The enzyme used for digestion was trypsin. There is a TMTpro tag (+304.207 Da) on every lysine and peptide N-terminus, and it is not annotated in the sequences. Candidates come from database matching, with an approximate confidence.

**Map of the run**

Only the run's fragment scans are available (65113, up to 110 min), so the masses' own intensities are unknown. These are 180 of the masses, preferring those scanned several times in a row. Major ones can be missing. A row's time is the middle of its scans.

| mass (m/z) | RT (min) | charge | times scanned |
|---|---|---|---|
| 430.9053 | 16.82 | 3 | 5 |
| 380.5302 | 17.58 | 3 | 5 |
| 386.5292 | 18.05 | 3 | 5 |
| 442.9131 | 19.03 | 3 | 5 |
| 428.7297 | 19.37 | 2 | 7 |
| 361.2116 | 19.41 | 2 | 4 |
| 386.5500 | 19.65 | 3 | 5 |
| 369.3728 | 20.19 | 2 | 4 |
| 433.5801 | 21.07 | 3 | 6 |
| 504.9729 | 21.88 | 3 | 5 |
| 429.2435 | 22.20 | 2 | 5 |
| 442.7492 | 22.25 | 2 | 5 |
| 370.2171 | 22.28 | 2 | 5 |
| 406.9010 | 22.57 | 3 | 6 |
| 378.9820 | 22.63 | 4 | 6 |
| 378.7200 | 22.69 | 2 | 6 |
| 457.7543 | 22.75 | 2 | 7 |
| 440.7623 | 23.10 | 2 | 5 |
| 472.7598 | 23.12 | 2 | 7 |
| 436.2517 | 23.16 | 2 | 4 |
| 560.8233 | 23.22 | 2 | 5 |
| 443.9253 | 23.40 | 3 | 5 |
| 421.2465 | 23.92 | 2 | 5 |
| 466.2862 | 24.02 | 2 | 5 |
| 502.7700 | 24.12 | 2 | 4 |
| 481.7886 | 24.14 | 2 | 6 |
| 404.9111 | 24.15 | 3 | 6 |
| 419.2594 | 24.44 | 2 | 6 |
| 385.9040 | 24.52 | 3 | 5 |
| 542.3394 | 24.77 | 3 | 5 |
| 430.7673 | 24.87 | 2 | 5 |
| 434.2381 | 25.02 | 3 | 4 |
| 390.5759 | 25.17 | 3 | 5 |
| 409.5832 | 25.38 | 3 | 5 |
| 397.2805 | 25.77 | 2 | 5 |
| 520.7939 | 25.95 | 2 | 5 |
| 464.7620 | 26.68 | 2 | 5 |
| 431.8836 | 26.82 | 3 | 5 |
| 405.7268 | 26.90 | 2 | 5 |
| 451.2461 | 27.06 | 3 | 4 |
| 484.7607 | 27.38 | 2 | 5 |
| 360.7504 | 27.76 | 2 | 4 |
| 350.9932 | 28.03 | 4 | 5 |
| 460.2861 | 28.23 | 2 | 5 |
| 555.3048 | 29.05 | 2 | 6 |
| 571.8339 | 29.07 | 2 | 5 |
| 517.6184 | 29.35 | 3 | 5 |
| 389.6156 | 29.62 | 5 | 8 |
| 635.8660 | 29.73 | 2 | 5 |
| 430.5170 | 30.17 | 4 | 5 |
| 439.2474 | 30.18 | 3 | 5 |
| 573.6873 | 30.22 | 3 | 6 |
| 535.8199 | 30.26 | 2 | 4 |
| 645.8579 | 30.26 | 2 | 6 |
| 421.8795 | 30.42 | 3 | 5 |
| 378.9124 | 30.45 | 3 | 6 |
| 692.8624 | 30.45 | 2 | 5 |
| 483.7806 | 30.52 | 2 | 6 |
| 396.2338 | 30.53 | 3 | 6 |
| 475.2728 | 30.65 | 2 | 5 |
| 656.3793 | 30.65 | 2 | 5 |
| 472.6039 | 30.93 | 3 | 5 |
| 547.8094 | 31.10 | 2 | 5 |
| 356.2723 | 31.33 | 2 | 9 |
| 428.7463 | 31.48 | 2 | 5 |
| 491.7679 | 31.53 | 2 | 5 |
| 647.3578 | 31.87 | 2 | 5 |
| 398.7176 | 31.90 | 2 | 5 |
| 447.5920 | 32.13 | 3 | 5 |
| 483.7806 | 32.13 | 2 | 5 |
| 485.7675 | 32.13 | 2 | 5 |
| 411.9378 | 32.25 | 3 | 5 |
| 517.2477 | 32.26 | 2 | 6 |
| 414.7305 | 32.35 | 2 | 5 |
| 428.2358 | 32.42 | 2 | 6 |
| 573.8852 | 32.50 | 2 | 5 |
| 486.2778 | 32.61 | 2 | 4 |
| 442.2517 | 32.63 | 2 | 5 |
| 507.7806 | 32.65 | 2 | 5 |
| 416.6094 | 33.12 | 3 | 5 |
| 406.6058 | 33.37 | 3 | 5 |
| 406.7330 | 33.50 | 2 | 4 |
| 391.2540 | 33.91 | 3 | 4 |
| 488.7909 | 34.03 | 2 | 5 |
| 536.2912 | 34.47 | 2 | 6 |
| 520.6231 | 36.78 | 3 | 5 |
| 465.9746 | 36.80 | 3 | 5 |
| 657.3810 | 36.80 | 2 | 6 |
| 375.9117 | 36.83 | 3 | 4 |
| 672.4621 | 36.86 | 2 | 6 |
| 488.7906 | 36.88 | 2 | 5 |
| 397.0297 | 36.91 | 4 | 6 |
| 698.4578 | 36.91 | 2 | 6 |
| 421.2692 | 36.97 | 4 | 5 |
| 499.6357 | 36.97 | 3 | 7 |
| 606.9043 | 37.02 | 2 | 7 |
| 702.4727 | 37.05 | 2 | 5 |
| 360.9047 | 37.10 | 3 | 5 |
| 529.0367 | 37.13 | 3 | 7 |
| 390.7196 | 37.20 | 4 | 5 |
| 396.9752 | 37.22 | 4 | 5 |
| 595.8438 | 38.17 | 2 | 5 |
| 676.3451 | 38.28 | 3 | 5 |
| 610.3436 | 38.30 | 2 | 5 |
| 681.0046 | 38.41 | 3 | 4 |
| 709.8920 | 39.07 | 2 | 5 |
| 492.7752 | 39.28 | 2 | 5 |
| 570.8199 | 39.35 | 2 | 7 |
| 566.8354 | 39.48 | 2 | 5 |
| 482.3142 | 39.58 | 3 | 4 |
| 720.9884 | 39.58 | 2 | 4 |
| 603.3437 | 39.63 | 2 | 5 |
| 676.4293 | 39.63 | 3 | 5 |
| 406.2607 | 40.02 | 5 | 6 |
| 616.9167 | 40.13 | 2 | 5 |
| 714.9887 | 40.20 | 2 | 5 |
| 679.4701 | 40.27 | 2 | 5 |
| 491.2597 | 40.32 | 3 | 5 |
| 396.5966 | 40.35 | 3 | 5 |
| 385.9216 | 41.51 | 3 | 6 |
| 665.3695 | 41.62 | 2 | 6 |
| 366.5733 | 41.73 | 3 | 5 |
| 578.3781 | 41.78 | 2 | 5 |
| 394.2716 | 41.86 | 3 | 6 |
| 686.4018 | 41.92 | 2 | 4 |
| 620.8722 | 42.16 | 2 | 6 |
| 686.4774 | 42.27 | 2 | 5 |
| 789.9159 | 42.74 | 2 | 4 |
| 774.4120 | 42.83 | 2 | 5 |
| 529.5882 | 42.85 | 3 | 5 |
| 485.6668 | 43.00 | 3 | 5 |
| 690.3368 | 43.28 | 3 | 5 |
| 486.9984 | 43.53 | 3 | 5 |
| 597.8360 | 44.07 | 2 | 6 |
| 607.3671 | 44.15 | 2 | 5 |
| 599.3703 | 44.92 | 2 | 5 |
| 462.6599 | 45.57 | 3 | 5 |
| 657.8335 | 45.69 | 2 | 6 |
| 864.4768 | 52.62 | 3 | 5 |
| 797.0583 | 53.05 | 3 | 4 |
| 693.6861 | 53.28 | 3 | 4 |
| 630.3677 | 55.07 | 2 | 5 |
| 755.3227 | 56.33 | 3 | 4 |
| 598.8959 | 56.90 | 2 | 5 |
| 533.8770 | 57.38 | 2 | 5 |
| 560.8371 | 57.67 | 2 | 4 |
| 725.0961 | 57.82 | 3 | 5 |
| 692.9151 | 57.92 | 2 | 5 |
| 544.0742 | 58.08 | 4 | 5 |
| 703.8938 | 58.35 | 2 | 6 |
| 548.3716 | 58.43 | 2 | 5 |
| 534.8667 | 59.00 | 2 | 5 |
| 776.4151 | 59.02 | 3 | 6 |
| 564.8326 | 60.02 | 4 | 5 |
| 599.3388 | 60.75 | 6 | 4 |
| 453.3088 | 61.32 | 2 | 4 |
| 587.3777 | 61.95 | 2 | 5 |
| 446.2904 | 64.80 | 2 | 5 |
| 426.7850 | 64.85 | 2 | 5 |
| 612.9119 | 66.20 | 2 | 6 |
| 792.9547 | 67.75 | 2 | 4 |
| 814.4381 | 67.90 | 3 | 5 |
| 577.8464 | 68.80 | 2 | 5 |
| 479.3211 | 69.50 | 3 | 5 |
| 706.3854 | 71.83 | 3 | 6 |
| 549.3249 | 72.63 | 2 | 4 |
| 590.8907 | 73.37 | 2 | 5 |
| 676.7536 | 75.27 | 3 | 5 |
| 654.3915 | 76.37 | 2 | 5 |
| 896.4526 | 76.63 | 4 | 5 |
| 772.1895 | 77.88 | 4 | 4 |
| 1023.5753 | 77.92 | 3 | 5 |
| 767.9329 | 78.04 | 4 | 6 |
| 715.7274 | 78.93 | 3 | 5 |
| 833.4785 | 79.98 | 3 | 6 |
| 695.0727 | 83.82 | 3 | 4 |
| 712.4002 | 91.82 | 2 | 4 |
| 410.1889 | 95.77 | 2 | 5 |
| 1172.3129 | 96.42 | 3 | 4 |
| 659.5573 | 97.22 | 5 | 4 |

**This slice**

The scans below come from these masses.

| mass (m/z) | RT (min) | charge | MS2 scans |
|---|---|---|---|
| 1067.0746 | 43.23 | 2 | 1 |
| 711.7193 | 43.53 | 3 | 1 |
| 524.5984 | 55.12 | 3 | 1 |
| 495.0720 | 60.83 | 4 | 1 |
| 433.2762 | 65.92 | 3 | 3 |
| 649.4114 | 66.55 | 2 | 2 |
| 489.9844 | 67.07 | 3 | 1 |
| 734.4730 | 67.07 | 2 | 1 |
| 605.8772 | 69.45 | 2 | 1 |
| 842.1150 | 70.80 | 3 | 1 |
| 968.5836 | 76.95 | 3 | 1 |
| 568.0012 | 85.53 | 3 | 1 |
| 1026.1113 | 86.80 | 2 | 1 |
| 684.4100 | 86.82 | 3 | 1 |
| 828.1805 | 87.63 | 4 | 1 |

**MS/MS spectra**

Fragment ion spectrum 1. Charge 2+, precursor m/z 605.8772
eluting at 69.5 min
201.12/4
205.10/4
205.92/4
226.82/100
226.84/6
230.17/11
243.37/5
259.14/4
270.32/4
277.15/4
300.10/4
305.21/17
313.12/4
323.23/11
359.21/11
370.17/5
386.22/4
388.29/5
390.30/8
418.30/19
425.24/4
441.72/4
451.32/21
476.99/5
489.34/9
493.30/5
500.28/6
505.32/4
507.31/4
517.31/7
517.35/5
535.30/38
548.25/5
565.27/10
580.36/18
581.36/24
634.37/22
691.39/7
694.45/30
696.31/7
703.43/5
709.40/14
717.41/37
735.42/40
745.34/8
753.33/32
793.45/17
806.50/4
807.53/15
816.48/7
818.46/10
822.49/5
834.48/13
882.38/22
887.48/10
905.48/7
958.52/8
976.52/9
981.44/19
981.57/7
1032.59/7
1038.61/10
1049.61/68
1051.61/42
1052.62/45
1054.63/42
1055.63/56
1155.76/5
Proposed peptides: unassigned
A peptide near this m/z would explain some peaks: TEVTVVEGMQFDR, charge 3, m/z 605.65; its peaks: 535.30 is b(2) | 565.27 is y(4) | 634.37 is b(3) | 696.31 is y(5) | 735.42 is b(4) | 753.33 is y(6) | 834.48 is b(5) | 882.38 is y(7) | 981.44 is y(8)

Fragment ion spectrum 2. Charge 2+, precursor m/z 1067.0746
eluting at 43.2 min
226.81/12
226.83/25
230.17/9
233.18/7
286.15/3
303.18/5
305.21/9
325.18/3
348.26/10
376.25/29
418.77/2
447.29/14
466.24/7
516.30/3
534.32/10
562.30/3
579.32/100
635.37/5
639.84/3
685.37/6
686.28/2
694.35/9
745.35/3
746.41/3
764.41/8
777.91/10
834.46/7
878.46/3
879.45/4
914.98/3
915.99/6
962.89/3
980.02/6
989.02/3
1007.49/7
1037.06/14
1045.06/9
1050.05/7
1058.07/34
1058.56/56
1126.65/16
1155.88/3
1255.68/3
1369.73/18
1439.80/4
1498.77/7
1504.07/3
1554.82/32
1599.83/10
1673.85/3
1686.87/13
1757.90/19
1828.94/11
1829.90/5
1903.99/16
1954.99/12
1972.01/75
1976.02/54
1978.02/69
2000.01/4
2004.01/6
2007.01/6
Proposed peptides:
1. AASTENEKDLYQR [high]
Annotation: 286.15 is y(2)-NH3 | 303.18 is y(2) | 305.21 is tag ion | 348.26 is a(1) | 376.25 is b(1) | 447.29 is b(2) | 466.24 is y(3) | 516.30 is b(3)-H2O | 534.32 is b(3) | 562.30 is y(4)-NH3 | 579.32 is y(4) | 635.37 is b(4) | 685.37 is y(8) 2+ | 694.35 is y(5) | 764.41 is b(5) | 777.91 is b(9) 2+ | 834.46 is b(10) 2+ | 878.46 is b(6) | 879.45 is y(12) 2+ | 915.99 is b(11) 2+ | 980.02 is b(12) 2+ | 1007.49 is b(7) | 1058.07 is precursor-H2O 2+ | 1058.56 is precursor-NH3 2+ | 1126.65 is y(6) | 1369.73 is y(8) | 1439.80 is b(8) | 1498.77 is y(9) | 1554.82 is b(9) | 1599.83 is y(10) | 1686.87 is y(11) | 1757.90 is y(12)

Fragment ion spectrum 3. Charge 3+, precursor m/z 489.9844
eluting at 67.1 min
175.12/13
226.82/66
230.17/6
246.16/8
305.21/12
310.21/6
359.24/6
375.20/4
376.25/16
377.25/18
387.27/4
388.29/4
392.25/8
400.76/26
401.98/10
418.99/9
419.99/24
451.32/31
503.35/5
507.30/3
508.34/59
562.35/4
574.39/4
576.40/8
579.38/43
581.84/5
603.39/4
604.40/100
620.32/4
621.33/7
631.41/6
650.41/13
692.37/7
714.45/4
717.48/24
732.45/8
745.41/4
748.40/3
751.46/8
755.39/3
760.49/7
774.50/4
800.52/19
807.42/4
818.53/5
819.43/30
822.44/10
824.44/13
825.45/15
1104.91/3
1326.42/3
Proposed peptides:
1. SVLLTAAGK [high]
Annotation: 305.21 is tag ion | 392.25 is b(1) | 451.32 is y(1) | 508.34 is y(2) | 562.35 is y(3)-NH3 | 576.40 is a(3) | 579.38 is y(3) | 604.40 is b(3) | 650.41 is y(4) | 717.48 is b(4) | 751.46 is y(5) | 800.52 is b(5)-H2O | 818.53 is b(5)

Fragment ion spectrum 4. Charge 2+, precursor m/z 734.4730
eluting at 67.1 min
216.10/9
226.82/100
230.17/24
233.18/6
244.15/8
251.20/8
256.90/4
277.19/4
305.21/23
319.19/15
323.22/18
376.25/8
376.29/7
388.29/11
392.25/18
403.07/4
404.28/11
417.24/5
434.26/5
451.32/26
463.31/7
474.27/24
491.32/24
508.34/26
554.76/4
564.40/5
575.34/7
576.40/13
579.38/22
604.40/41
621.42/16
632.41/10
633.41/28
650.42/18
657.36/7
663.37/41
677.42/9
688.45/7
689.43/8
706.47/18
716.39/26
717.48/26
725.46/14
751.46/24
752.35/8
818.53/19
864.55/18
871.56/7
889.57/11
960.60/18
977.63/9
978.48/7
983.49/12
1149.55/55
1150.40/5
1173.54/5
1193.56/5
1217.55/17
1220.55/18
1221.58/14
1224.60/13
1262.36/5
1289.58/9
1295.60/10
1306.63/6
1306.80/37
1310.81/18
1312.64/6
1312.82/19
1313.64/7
The same neutral mass as scan 3, at another charge and at about the same time. Recurring here: that scan's b(3), b(4), b(5), y(1), y(2), y(3), y(4) and y(5).
Proposed peptides:
1. SVLLTAAGK [high]
Annotation: 305.21 is tag ion | 392.25 is b(1) | 451.32 is y(1) | 491.32 is b(2) | 508.34 is y(2) | 576.40 is a(3) | 579.38 is y(3) | 604.40 is b(3) | 650.42 is y(4) | 717.48 is b(4) | 751.46 is y(5) | 818.53 is b(5) | 864.55 is y(6) | 871.56 is b(6)-H2O | 889.57 is b(6) | 960.60 is b(7) | 977.63 is y(7)

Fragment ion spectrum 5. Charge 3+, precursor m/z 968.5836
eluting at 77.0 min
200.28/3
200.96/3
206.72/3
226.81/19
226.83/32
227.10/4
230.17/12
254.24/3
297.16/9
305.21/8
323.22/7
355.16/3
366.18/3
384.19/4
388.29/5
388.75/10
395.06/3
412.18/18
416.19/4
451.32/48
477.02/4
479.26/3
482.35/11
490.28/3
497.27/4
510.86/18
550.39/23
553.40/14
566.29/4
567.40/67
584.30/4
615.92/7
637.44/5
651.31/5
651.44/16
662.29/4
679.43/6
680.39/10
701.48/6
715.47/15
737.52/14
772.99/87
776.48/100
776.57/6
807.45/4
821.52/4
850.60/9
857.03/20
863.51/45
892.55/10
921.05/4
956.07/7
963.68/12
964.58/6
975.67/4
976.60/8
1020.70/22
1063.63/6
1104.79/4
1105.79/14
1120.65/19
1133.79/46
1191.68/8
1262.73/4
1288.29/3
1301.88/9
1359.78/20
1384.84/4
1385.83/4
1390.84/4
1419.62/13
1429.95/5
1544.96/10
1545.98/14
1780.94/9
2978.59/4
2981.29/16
Proposed peptides:
1. KLLGLPAQDPAAGSLSPEVK [high]
Annotation: 227.10 is int(PE) | 297.16 is int(PAQ) | 305.21 is tag ion | 355.16 is int(DPAA) | 384.19 is int(PAAGS) | 388.75 is y(4) 2+ | 412.18 is int(PAQD) | 451.32 is y(1) | 482.35 is b(3) 2+ | 497.27 is int(PAAGSL) | 510.86 is b(4) 2+ | 550.39 is y(2) | 567.40 is b(5) 2+ | 615.92 is b(6) 2+ | 651.44 is b(7) 2+ | 679.43 is y(3) | 680.39 is y(11) 2+ | 715.47 is b(8) 2+ | 737.52 is b(1) | 772.99 is b(9) 2+ | 776.48 is y(4) | 821.52 is b(10) 2+ | 850.60 is b(2) | 857.03 is b(11) 2+ | 863.51 is y(5) | 892.55 is b(12) 2+ | 921.05 is b(13) 2+ | 963.68 is b(3) | 964.58 is b(14) 2+ | 976.60 is y(6) | 1020.70 is b(4) | 1063.63 is y(7) | 1105.79 is a(5) | 1120.65 is y(8) | 1133.79 is b(5) | 1191.68 is y(9) | 1262.73 is y(10) | 1301.88 is b(7) | 1359.78 is y(11) | 1429.95 is b(8) | 1544.96 is b(9)

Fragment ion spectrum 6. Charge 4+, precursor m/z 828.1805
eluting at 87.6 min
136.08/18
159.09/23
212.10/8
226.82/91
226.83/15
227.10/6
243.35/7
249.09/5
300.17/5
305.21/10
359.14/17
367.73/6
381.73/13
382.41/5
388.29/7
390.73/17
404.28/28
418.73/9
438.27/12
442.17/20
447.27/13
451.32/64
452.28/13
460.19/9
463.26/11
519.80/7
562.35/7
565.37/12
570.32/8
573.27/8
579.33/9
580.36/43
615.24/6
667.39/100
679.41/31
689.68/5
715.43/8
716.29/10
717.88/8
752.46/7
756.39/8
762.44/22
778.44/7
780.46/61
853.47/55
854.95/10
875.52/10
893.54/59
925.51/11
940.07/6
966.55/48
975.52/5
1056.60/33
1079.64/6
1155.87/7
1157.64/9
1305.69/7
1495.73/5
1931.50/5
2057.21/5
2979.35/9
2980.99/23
Proposed peptides:
1. FLNTLYTM(ox)GPSPEPNM(ox)TILWSEK [high]
Annotation: 136.08 is imm Y | 159.09 is imm W | 212.10 is int(PN) | 227.10 is int(PE) | 249.09 is int(TM(ox)) | 300.17 is int(LW) | 305.21 is tag ion | 359.14 is int(PNM(ox)) | 418.73 is y(4)-NH3 2+ | 451.32 is y(1) | 452.28 is b(1) | 460.19 is int(PNM(ox)T) | 562.35 is y(2)-H2O | 565.37 is b(2) | 573.27 is int(PNM(ox)TI) | 580.36 is y(2) | 667.39 is y(3) | 679.41 is b(3) | 752.46 is a(4) | 762.44 is b(4)-H2O | 780.46 is b(4) | 853.47 is y(4) | 875.52 is b(5)-H2O | 893.54 is b(5) | 966.55 is y(5) | 1056.60 is b(6) | 1079.64 is y(6) | 1157.64 is b(7)

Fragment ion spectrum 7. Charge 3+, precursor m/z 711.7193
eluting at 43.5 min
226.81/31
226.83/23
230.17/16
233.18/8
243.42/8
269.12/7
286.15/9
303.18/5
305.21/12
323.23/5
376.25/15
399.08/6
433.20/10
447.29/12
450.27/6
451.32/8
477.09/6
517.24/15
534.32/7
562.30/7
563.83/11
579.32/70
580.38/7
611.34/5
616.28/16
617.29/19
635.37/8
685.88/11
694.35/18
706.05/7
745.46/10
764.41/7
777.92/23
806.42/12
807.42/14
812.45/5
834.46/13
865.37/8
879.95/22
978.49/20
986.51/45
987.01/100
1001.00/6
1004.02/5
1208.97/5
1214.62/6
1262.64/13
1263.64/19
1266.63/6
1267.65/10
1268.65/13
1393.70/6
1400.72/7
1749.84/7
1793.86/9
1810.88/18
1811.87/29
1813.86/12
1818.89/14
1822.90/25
The same neutral mass as scan 2, in a different charge state and at about the same time. Shared peaks include that scan's b(3), b(4), b(5), b(9) 2+, b(10) 2+, y(2), y(4) and y(5).
Proposed peptides:
1. AASTENEKDLYQR [high]
Annotation: 286.15 is y(2)-NH3 | 303.18 is y(2) | 305.21 is tag ion | 376.25 is b(1) | 447.29 is b(2) | 534.32 is b(3) | 562.30 is y(4)-NH3 | 563.83 is y(6) 2+ | 579.32 is y(4) | 635.37 is b(4) | 694.35 is y(5) | 706.05 is precursor-NH3 3+ | 764.41 is b(5) | 777.92 is b(9) 2+ | 834.46 is b(10) 2+

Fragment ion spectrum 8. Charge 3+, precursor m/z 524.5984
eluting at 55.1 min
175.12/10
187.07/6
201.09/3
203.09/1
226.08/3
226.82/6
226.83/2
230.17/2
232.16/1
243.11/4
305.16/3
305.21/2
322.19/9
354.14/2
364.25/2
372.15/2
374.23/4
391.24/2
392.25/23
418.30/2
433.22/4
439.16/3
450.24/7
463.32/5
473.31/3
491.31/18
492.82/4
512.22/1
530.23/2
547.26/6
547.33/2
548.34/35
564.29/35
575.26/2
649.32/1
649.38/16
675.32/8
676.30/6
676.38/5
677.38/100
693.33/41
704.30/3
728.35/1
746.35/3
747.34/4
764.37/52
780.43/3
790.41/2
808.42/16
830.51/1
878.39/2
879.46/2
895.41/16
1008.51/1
Proposed peptides:
1. SVGEMAENQFR [high]
Annotation: 175.12 is y(1) | 187.07 is int(GE) | 201.09 is int(AE) | 203.09 is int(MA) | 243.11 is int(NQ) | 305.16 is y(2)-NH3 | 305.21 is tag ion | 322.19 is y(2) | 354.14 is int(ENQ-H2O) | 364.25 is a(1) | 372.15 is int(ENQ) | 392.25 is b(1) | 433.22 is y(3)-NH3 | 450.24 is y(3) | 463.32 is a(2) | 473.31 is b(2)-H2O | 491.31 is b(2) | 547.26 is y(4)-NH3 | 548.34 is b(3) | 564.29 is y(4) | 649.38 is a(4) | 675.32 is y(5)-H2O | 676.30 is y(5)-NH3 | 677.38 is b(4) | 693.33 is y(5) | 746.35 is y(6)-H2O | 747.34 is y(6)-NH3 | 764.37 is y(6) | 780.43 is a(5) | 790.41 is b(5)-H2O | 808.42 is b(5) | 878.39 is y(7)-NH3 | 879.46 is b(6) | 895.41 is y(7) | 1008.51 is b(7)

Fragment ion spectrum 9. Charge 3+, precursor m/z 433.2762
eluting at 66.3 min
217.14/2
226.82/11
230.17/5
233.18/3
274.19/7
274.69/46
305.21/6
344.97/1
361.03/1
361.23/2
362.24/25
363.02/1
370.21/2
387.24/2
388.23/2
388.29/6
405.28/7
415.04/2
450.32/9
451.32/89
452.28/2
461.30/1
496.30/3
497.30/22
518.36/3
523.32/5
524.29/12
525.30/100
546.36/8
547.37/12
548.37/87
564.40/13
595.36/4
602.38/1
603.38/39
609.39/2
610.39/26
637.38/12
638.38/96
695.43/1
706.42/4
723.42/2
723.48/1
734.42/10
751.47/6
Proposed peptides:
1. GAIGMLK [fairly high]
2. GALGMLK [very low]
Annotation under the best match: 274.19 is y(2)-NH3 2+ | 305.21 is tag ion | 362.24 is b(1) | 405.28 is a(2) | 451.32 is y(1) | 518.36 is a(3) | 546.36 is b(3) | 564.40 is y(2) | 603.38 is b(4) | 706.42 is a(5) | 734.42 is b(5)

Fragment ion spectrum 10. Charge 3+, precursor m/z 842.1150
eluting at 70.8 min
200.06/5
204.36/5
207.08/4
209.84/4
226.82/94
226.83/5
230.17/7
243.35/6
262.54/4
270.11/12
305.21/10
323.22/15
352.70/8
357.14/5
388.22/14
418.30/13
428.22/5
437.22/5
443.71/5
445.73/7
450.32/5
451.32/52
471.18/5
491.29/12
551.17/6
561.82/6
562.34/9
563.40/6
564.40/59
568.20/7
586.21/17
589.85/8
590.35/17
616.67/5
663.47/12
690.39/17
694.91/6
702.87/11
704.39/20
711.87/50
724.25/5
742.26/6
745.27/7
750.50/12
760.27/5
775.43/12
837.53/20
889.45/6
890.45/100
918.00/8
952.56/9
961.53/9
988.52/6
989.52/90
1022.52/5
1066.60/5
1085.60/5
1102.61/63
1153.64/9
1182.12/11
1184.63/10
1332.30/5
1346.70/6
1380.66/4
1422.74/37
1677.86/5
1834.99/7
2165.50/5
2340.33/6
Proposed peptides:
1. LGDNADVIPGDSNDSSVLK [high]
Annotation: 270.11 is int(PGD) | 305.21 is tag ion | 357.14 is int(PGDS) | 418.30 is b(1) | 451.32 is y(1) | 471.18 is int(PGDSN) | 564.40 is y(2) | 586.21 is int(PGDSND) | 590.35 is b(3) | 663.47 is y(3) | 702.87 is y(11)-H2O 2+ | 704.39 is b(4) | 711.87 is y(11) 2+ | 750.50 is y(4) | 775.43 is b(5) | 837.53 is y(5) | 890.45 is b(6) | 952.56 is y(6) | 961.53 is a(7) | 989.52 is b(7) | 1102.61 is b(8) | 1153.64 is y(8) | 1422.74 is y(11)

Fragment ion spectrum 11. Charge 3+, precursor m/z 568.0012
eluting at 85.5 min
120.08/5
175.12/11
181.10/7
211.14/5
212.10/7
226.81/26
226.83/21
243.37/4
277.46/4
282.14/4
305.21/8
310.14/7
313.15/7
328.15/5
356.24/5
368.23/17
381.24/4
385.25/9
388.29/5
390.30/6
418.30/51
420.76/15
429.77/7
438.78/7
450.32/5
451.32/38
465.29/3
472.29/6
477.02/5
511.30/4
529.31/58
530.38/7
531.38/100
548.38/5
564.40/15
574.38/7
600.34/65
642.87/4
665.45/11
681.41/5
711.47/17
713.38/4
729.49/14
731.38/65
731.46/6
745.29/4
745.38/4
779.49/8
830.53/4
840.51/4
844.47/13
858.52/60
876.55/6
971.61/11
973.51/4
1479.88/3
Proposed peptides:
1. LLPTEIMAGSPIR [high]
Annotation: 175.12 is y(1) | 211.14 is int(LP) | 305.21 is tag ion | 310.14 is int(PTE-H2O) | 313.15 is int(AGSP) | 328.15 is int(PTE) | 368.23 is y(3)-NH3 | 385.25 is y(3) | 390.30 is a(1) | 418.30 is b(1) | 472.29 is y(4) | 511.30 is y(5)-H2O | 529.31 is y(5) | 531.38 is b(2) | 600.34 is y(6) | 711.47 is b(4)-H2O | 713.38 is y(7)-H2O | 729.49 is b(4) | 731.38 is y(7) | 830.53 is a(5) | 840.51 is b(5)-H2O | 844.47 is y(8) | 858.52 is b(5) | 971.61 is b(6) | 973.51 is y(9)

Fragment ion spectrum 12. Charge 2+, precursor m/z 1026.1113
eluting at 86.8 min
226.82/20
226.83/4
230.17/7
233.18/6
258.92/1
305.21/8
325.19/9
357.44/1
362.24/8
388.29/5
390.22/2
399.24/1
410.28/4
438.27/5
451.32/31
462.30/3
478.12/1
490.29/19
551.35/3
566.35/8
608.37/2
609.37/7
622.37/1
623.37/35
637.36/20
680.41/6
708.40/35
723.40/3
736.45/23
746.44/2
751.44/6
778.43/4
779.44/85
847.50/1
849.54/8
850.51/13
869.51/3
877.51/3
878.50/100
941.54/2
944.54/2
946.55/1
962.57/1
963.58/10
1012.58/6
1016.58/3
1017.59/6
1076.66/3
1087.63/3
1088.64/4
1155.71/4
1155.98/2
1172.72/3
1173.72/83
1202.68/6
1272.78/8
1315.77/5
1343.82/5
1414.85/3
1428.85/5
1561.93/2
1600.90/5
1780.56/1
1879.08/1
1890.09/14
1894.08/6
Proposed peptides:
1. GQFAAVPLNILGDK [high]
Annotation: 305.21 is tag ion | 325.19 is int(PLN) | 362.24 is b(1) | 438.27 is int(PLNI) | 451.32 is y(1) | 462.30 is a(2) | 490.29 is b(2) | 551.35 is int(PLNIL) | 566.35 is y(2) | 609.37 is a(3) | 623.37 is y(3) | 637.36 is b(3) | 680.41 is a(4) | 708.40 is b(4) | 736.45 is y(4) | 751.44 is a(5) | 779.44 is b(5) | 849.54 is y(5) | 850.51 is a(6) | 878.50 is b(6) | 946.55 is y(6)-NH3 | 963.58 is y(6) | 1017.59 is precursor-NH3 2+ | 1076.66 is y(7) | 1088.64 is b(8) | 1155.71 is y(8)-H2O | 1173.72 is y(8) | 1202.68 is b(9) | 1272.78 is y(9) | 1315.77 is b(10) | 1343.82 is y(10) | 1414.85 is y(11) | 1428.85 is b(11) | 1561.93 is y(12) | 1600.90 is b(13)

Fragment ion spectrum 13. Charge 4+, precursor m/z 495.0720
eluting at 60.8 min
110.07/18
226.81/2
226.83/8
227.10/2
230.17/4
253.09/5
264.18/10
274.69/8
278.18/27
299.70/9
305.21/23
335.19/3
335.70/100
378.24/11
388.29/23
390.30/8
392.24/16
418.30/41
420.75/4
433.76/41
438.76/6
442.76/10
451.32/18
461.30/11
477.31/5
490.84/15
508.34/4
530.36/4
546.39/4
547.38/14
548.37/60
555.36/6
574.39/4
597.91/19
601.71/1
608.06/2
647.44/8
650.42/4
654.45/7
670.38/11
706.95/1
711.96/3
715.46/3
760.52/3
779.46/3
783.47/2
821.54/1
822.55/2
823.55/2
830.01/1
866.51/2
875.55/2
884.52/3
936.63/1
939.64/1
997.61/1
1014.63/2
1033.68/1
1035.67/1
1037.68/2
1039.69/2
Proposed peptides:
1. LHDLTLKPK [high]
Annotation: 110.07 is imm H | 253.09 is int(HD) | 274.69 is y(2) 2+ | 278.18 is b(2) 2+ | 305.21 is tag ion | 335.70 is b(3) 2+ | 390.30 is a(1) | 392.24 is b(4) 2+ | 418.30 is b(1) | 433.76 is b(5)-H2O 2+ | 442.76 is b(5) 2+ | 451.32 is y(1) | 477.31 is b(7) 3+ | 490.84 is y(3) 2+ | 530.36 is y(2)-H2O | 546.39 is int(LK) | 547.38 is y(4) 2+ | 548.37 is y(2) | 555.36 is b(2) | 597.91 is y(5) 2+ | 647.44 is int(TLK) | 654.45 is y(6) 2+ | 670.38 is b(3) | 711.96 is y(7) 2+ | 715.46 is b(7) 2+ | 760.52 is int(LTLK) | 783.47 is b(4) | 866.51 is b(5)-H2O | 884.52 is b(5) | 997.61 is b(6)

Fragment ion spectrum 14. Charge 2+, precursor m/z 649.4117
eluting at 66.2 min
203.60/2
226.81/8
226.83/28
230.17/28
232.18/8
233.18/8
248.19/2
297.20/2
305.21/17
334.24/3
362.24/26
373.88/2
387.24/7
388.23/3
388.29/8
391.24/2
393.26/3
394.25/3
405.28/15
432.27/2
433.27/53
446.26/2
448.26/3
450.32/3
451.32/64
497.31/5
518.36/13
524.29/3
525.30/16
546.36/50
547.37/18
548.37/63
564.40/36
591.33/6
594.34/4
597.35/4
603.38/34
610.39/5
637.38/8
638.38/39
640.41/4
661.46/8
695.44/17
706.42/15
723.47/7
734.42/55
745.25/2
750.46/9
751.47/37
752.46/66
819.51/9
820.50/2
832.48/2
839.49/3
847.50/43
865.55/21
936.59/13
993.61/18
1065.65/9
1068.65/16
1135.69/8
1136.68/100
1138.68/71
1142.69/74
The same neutral mass as scan 9, at another charge and at about the same time. The peaks in common include scan 9's b(1), b(3), b(4), b(5), y(1) and y(2).
Proposed peptides:
1. GAIGMLK [fairly high]
2. GALGMLK [very low]
Annotation under the best match: 305.21 is tag ion | 334.24 is a(1) | 362.24 is b(1) | 405.28 is a(2) | 433.27 is b(2) | 451.32 is y(1) | 518.36 is a(3) | 546.36 is b(3) | 564.40 is y(2) | 603.38 is b(4) | 640.41 is precursor-H2O 2+ | 695.44 is y(3) | 706.42 is a(5) | 734.42 is b(5) | 752.46 is y(4) | 819.51 is a(6) | 847.50 is b(6) | 865.55 is y(5) | 936.59 is y(6)

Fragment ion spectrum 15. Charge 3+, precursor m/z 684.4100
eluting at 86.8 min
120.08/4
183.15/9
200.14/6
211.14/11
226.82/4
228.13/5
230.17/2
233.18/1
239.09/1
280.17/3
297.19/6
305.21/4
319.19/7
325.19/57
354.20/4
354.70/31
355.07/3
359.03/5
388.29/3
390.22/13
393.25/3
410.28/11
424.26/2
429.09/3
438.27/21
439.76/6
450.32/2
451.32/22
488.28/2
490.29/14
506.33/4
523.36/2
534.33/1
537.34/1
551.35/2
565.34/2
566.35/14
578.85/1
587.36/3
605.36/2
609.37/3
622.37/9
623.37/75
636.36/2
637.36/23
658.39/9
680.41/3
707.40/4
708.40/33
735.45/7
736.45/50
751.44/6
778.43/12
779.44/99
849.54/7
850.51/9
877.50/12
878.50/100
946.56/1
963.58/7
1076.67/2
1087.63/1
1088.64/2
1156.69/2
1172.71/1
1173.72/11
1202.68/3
The same neutral mass as scan 12, at another charge and at about the same time. Shared peaks include scan 12's y(1), y(2), y(3), y(4), y(5), y(6), y(7) and y(8).
Proposed peptides:
1. GQFAAVPLNILGDK [high]
Annotation: 120.08 is imm F | 183.15 is int(PL-CO) | 200.14 is int(LN-CO) | 211.14 is int(PL) | 228.13 is int(LN) | 305.21 is tag ion | 325.19 is int(PLN) | 424.26 is int(VPLN) | 438.27 is int(PLNI) | 451.32 is y(1) | 490.29 is b(2) | 551.35 is int(PLNIL) | 566.35 is y(2) | 578.85 is y(8)-NH3 2+ | 587.36 is y(8) 2+ | 605.36 is y(3)-H2O | 609.37 is a(3) | 623.37 is y(3) | 637.36 is b(3) | 680.41 is a(4) | 708.40 is b(4) | 736.45 is y(4) | 751.44 is a(5) | 779.44 is b(5) | 849.54 is y(5) | 850.51 is a(6) | 878.50 is b(6) | 946.56 is y(6)-NH3 | 963.58 is y(6) | 1076.67 is y(7) | 1088.64 is b(8) | 1156.69 is y(8)-NH3 | 1173.72 is y(8) | 1202.68 is b(9)

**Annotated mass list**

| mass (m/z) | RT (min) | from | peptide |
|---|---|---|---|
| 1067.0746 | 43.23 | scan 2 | AASTENEKDLYQR |
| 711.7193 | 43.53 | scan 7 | AASTENEKDLYQR |
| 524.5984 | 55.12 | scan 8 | SVGEMAENQFR |
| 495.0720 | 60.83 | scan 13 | LHDLTLKPK |
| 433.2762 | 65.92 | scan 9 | GAIGMLK |
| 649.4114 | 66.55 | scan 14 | GAIGMLK |
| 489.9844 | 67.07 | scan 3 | SVLLTAAGK |
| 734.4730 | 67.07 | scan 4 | SVLLTAAGK |
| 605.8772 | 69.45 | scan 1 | not assigned |
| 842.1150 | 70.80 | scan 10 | LGDNADVIPGDSNDSSVLK |
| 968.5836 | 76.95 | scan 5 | KLLGLPAQDPAAGSLSPEVK |
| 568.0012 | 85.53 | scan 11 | LLPTEIMAGSPIR |
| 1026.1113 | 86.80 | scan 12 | GQFAAVPLNILGDK |
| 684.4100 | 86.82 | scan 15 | GQFAAVPLNILGDK |
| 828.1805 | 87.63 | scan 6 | FLNTLYTM(ox)GPSPEPNM(ox)TILWSEK |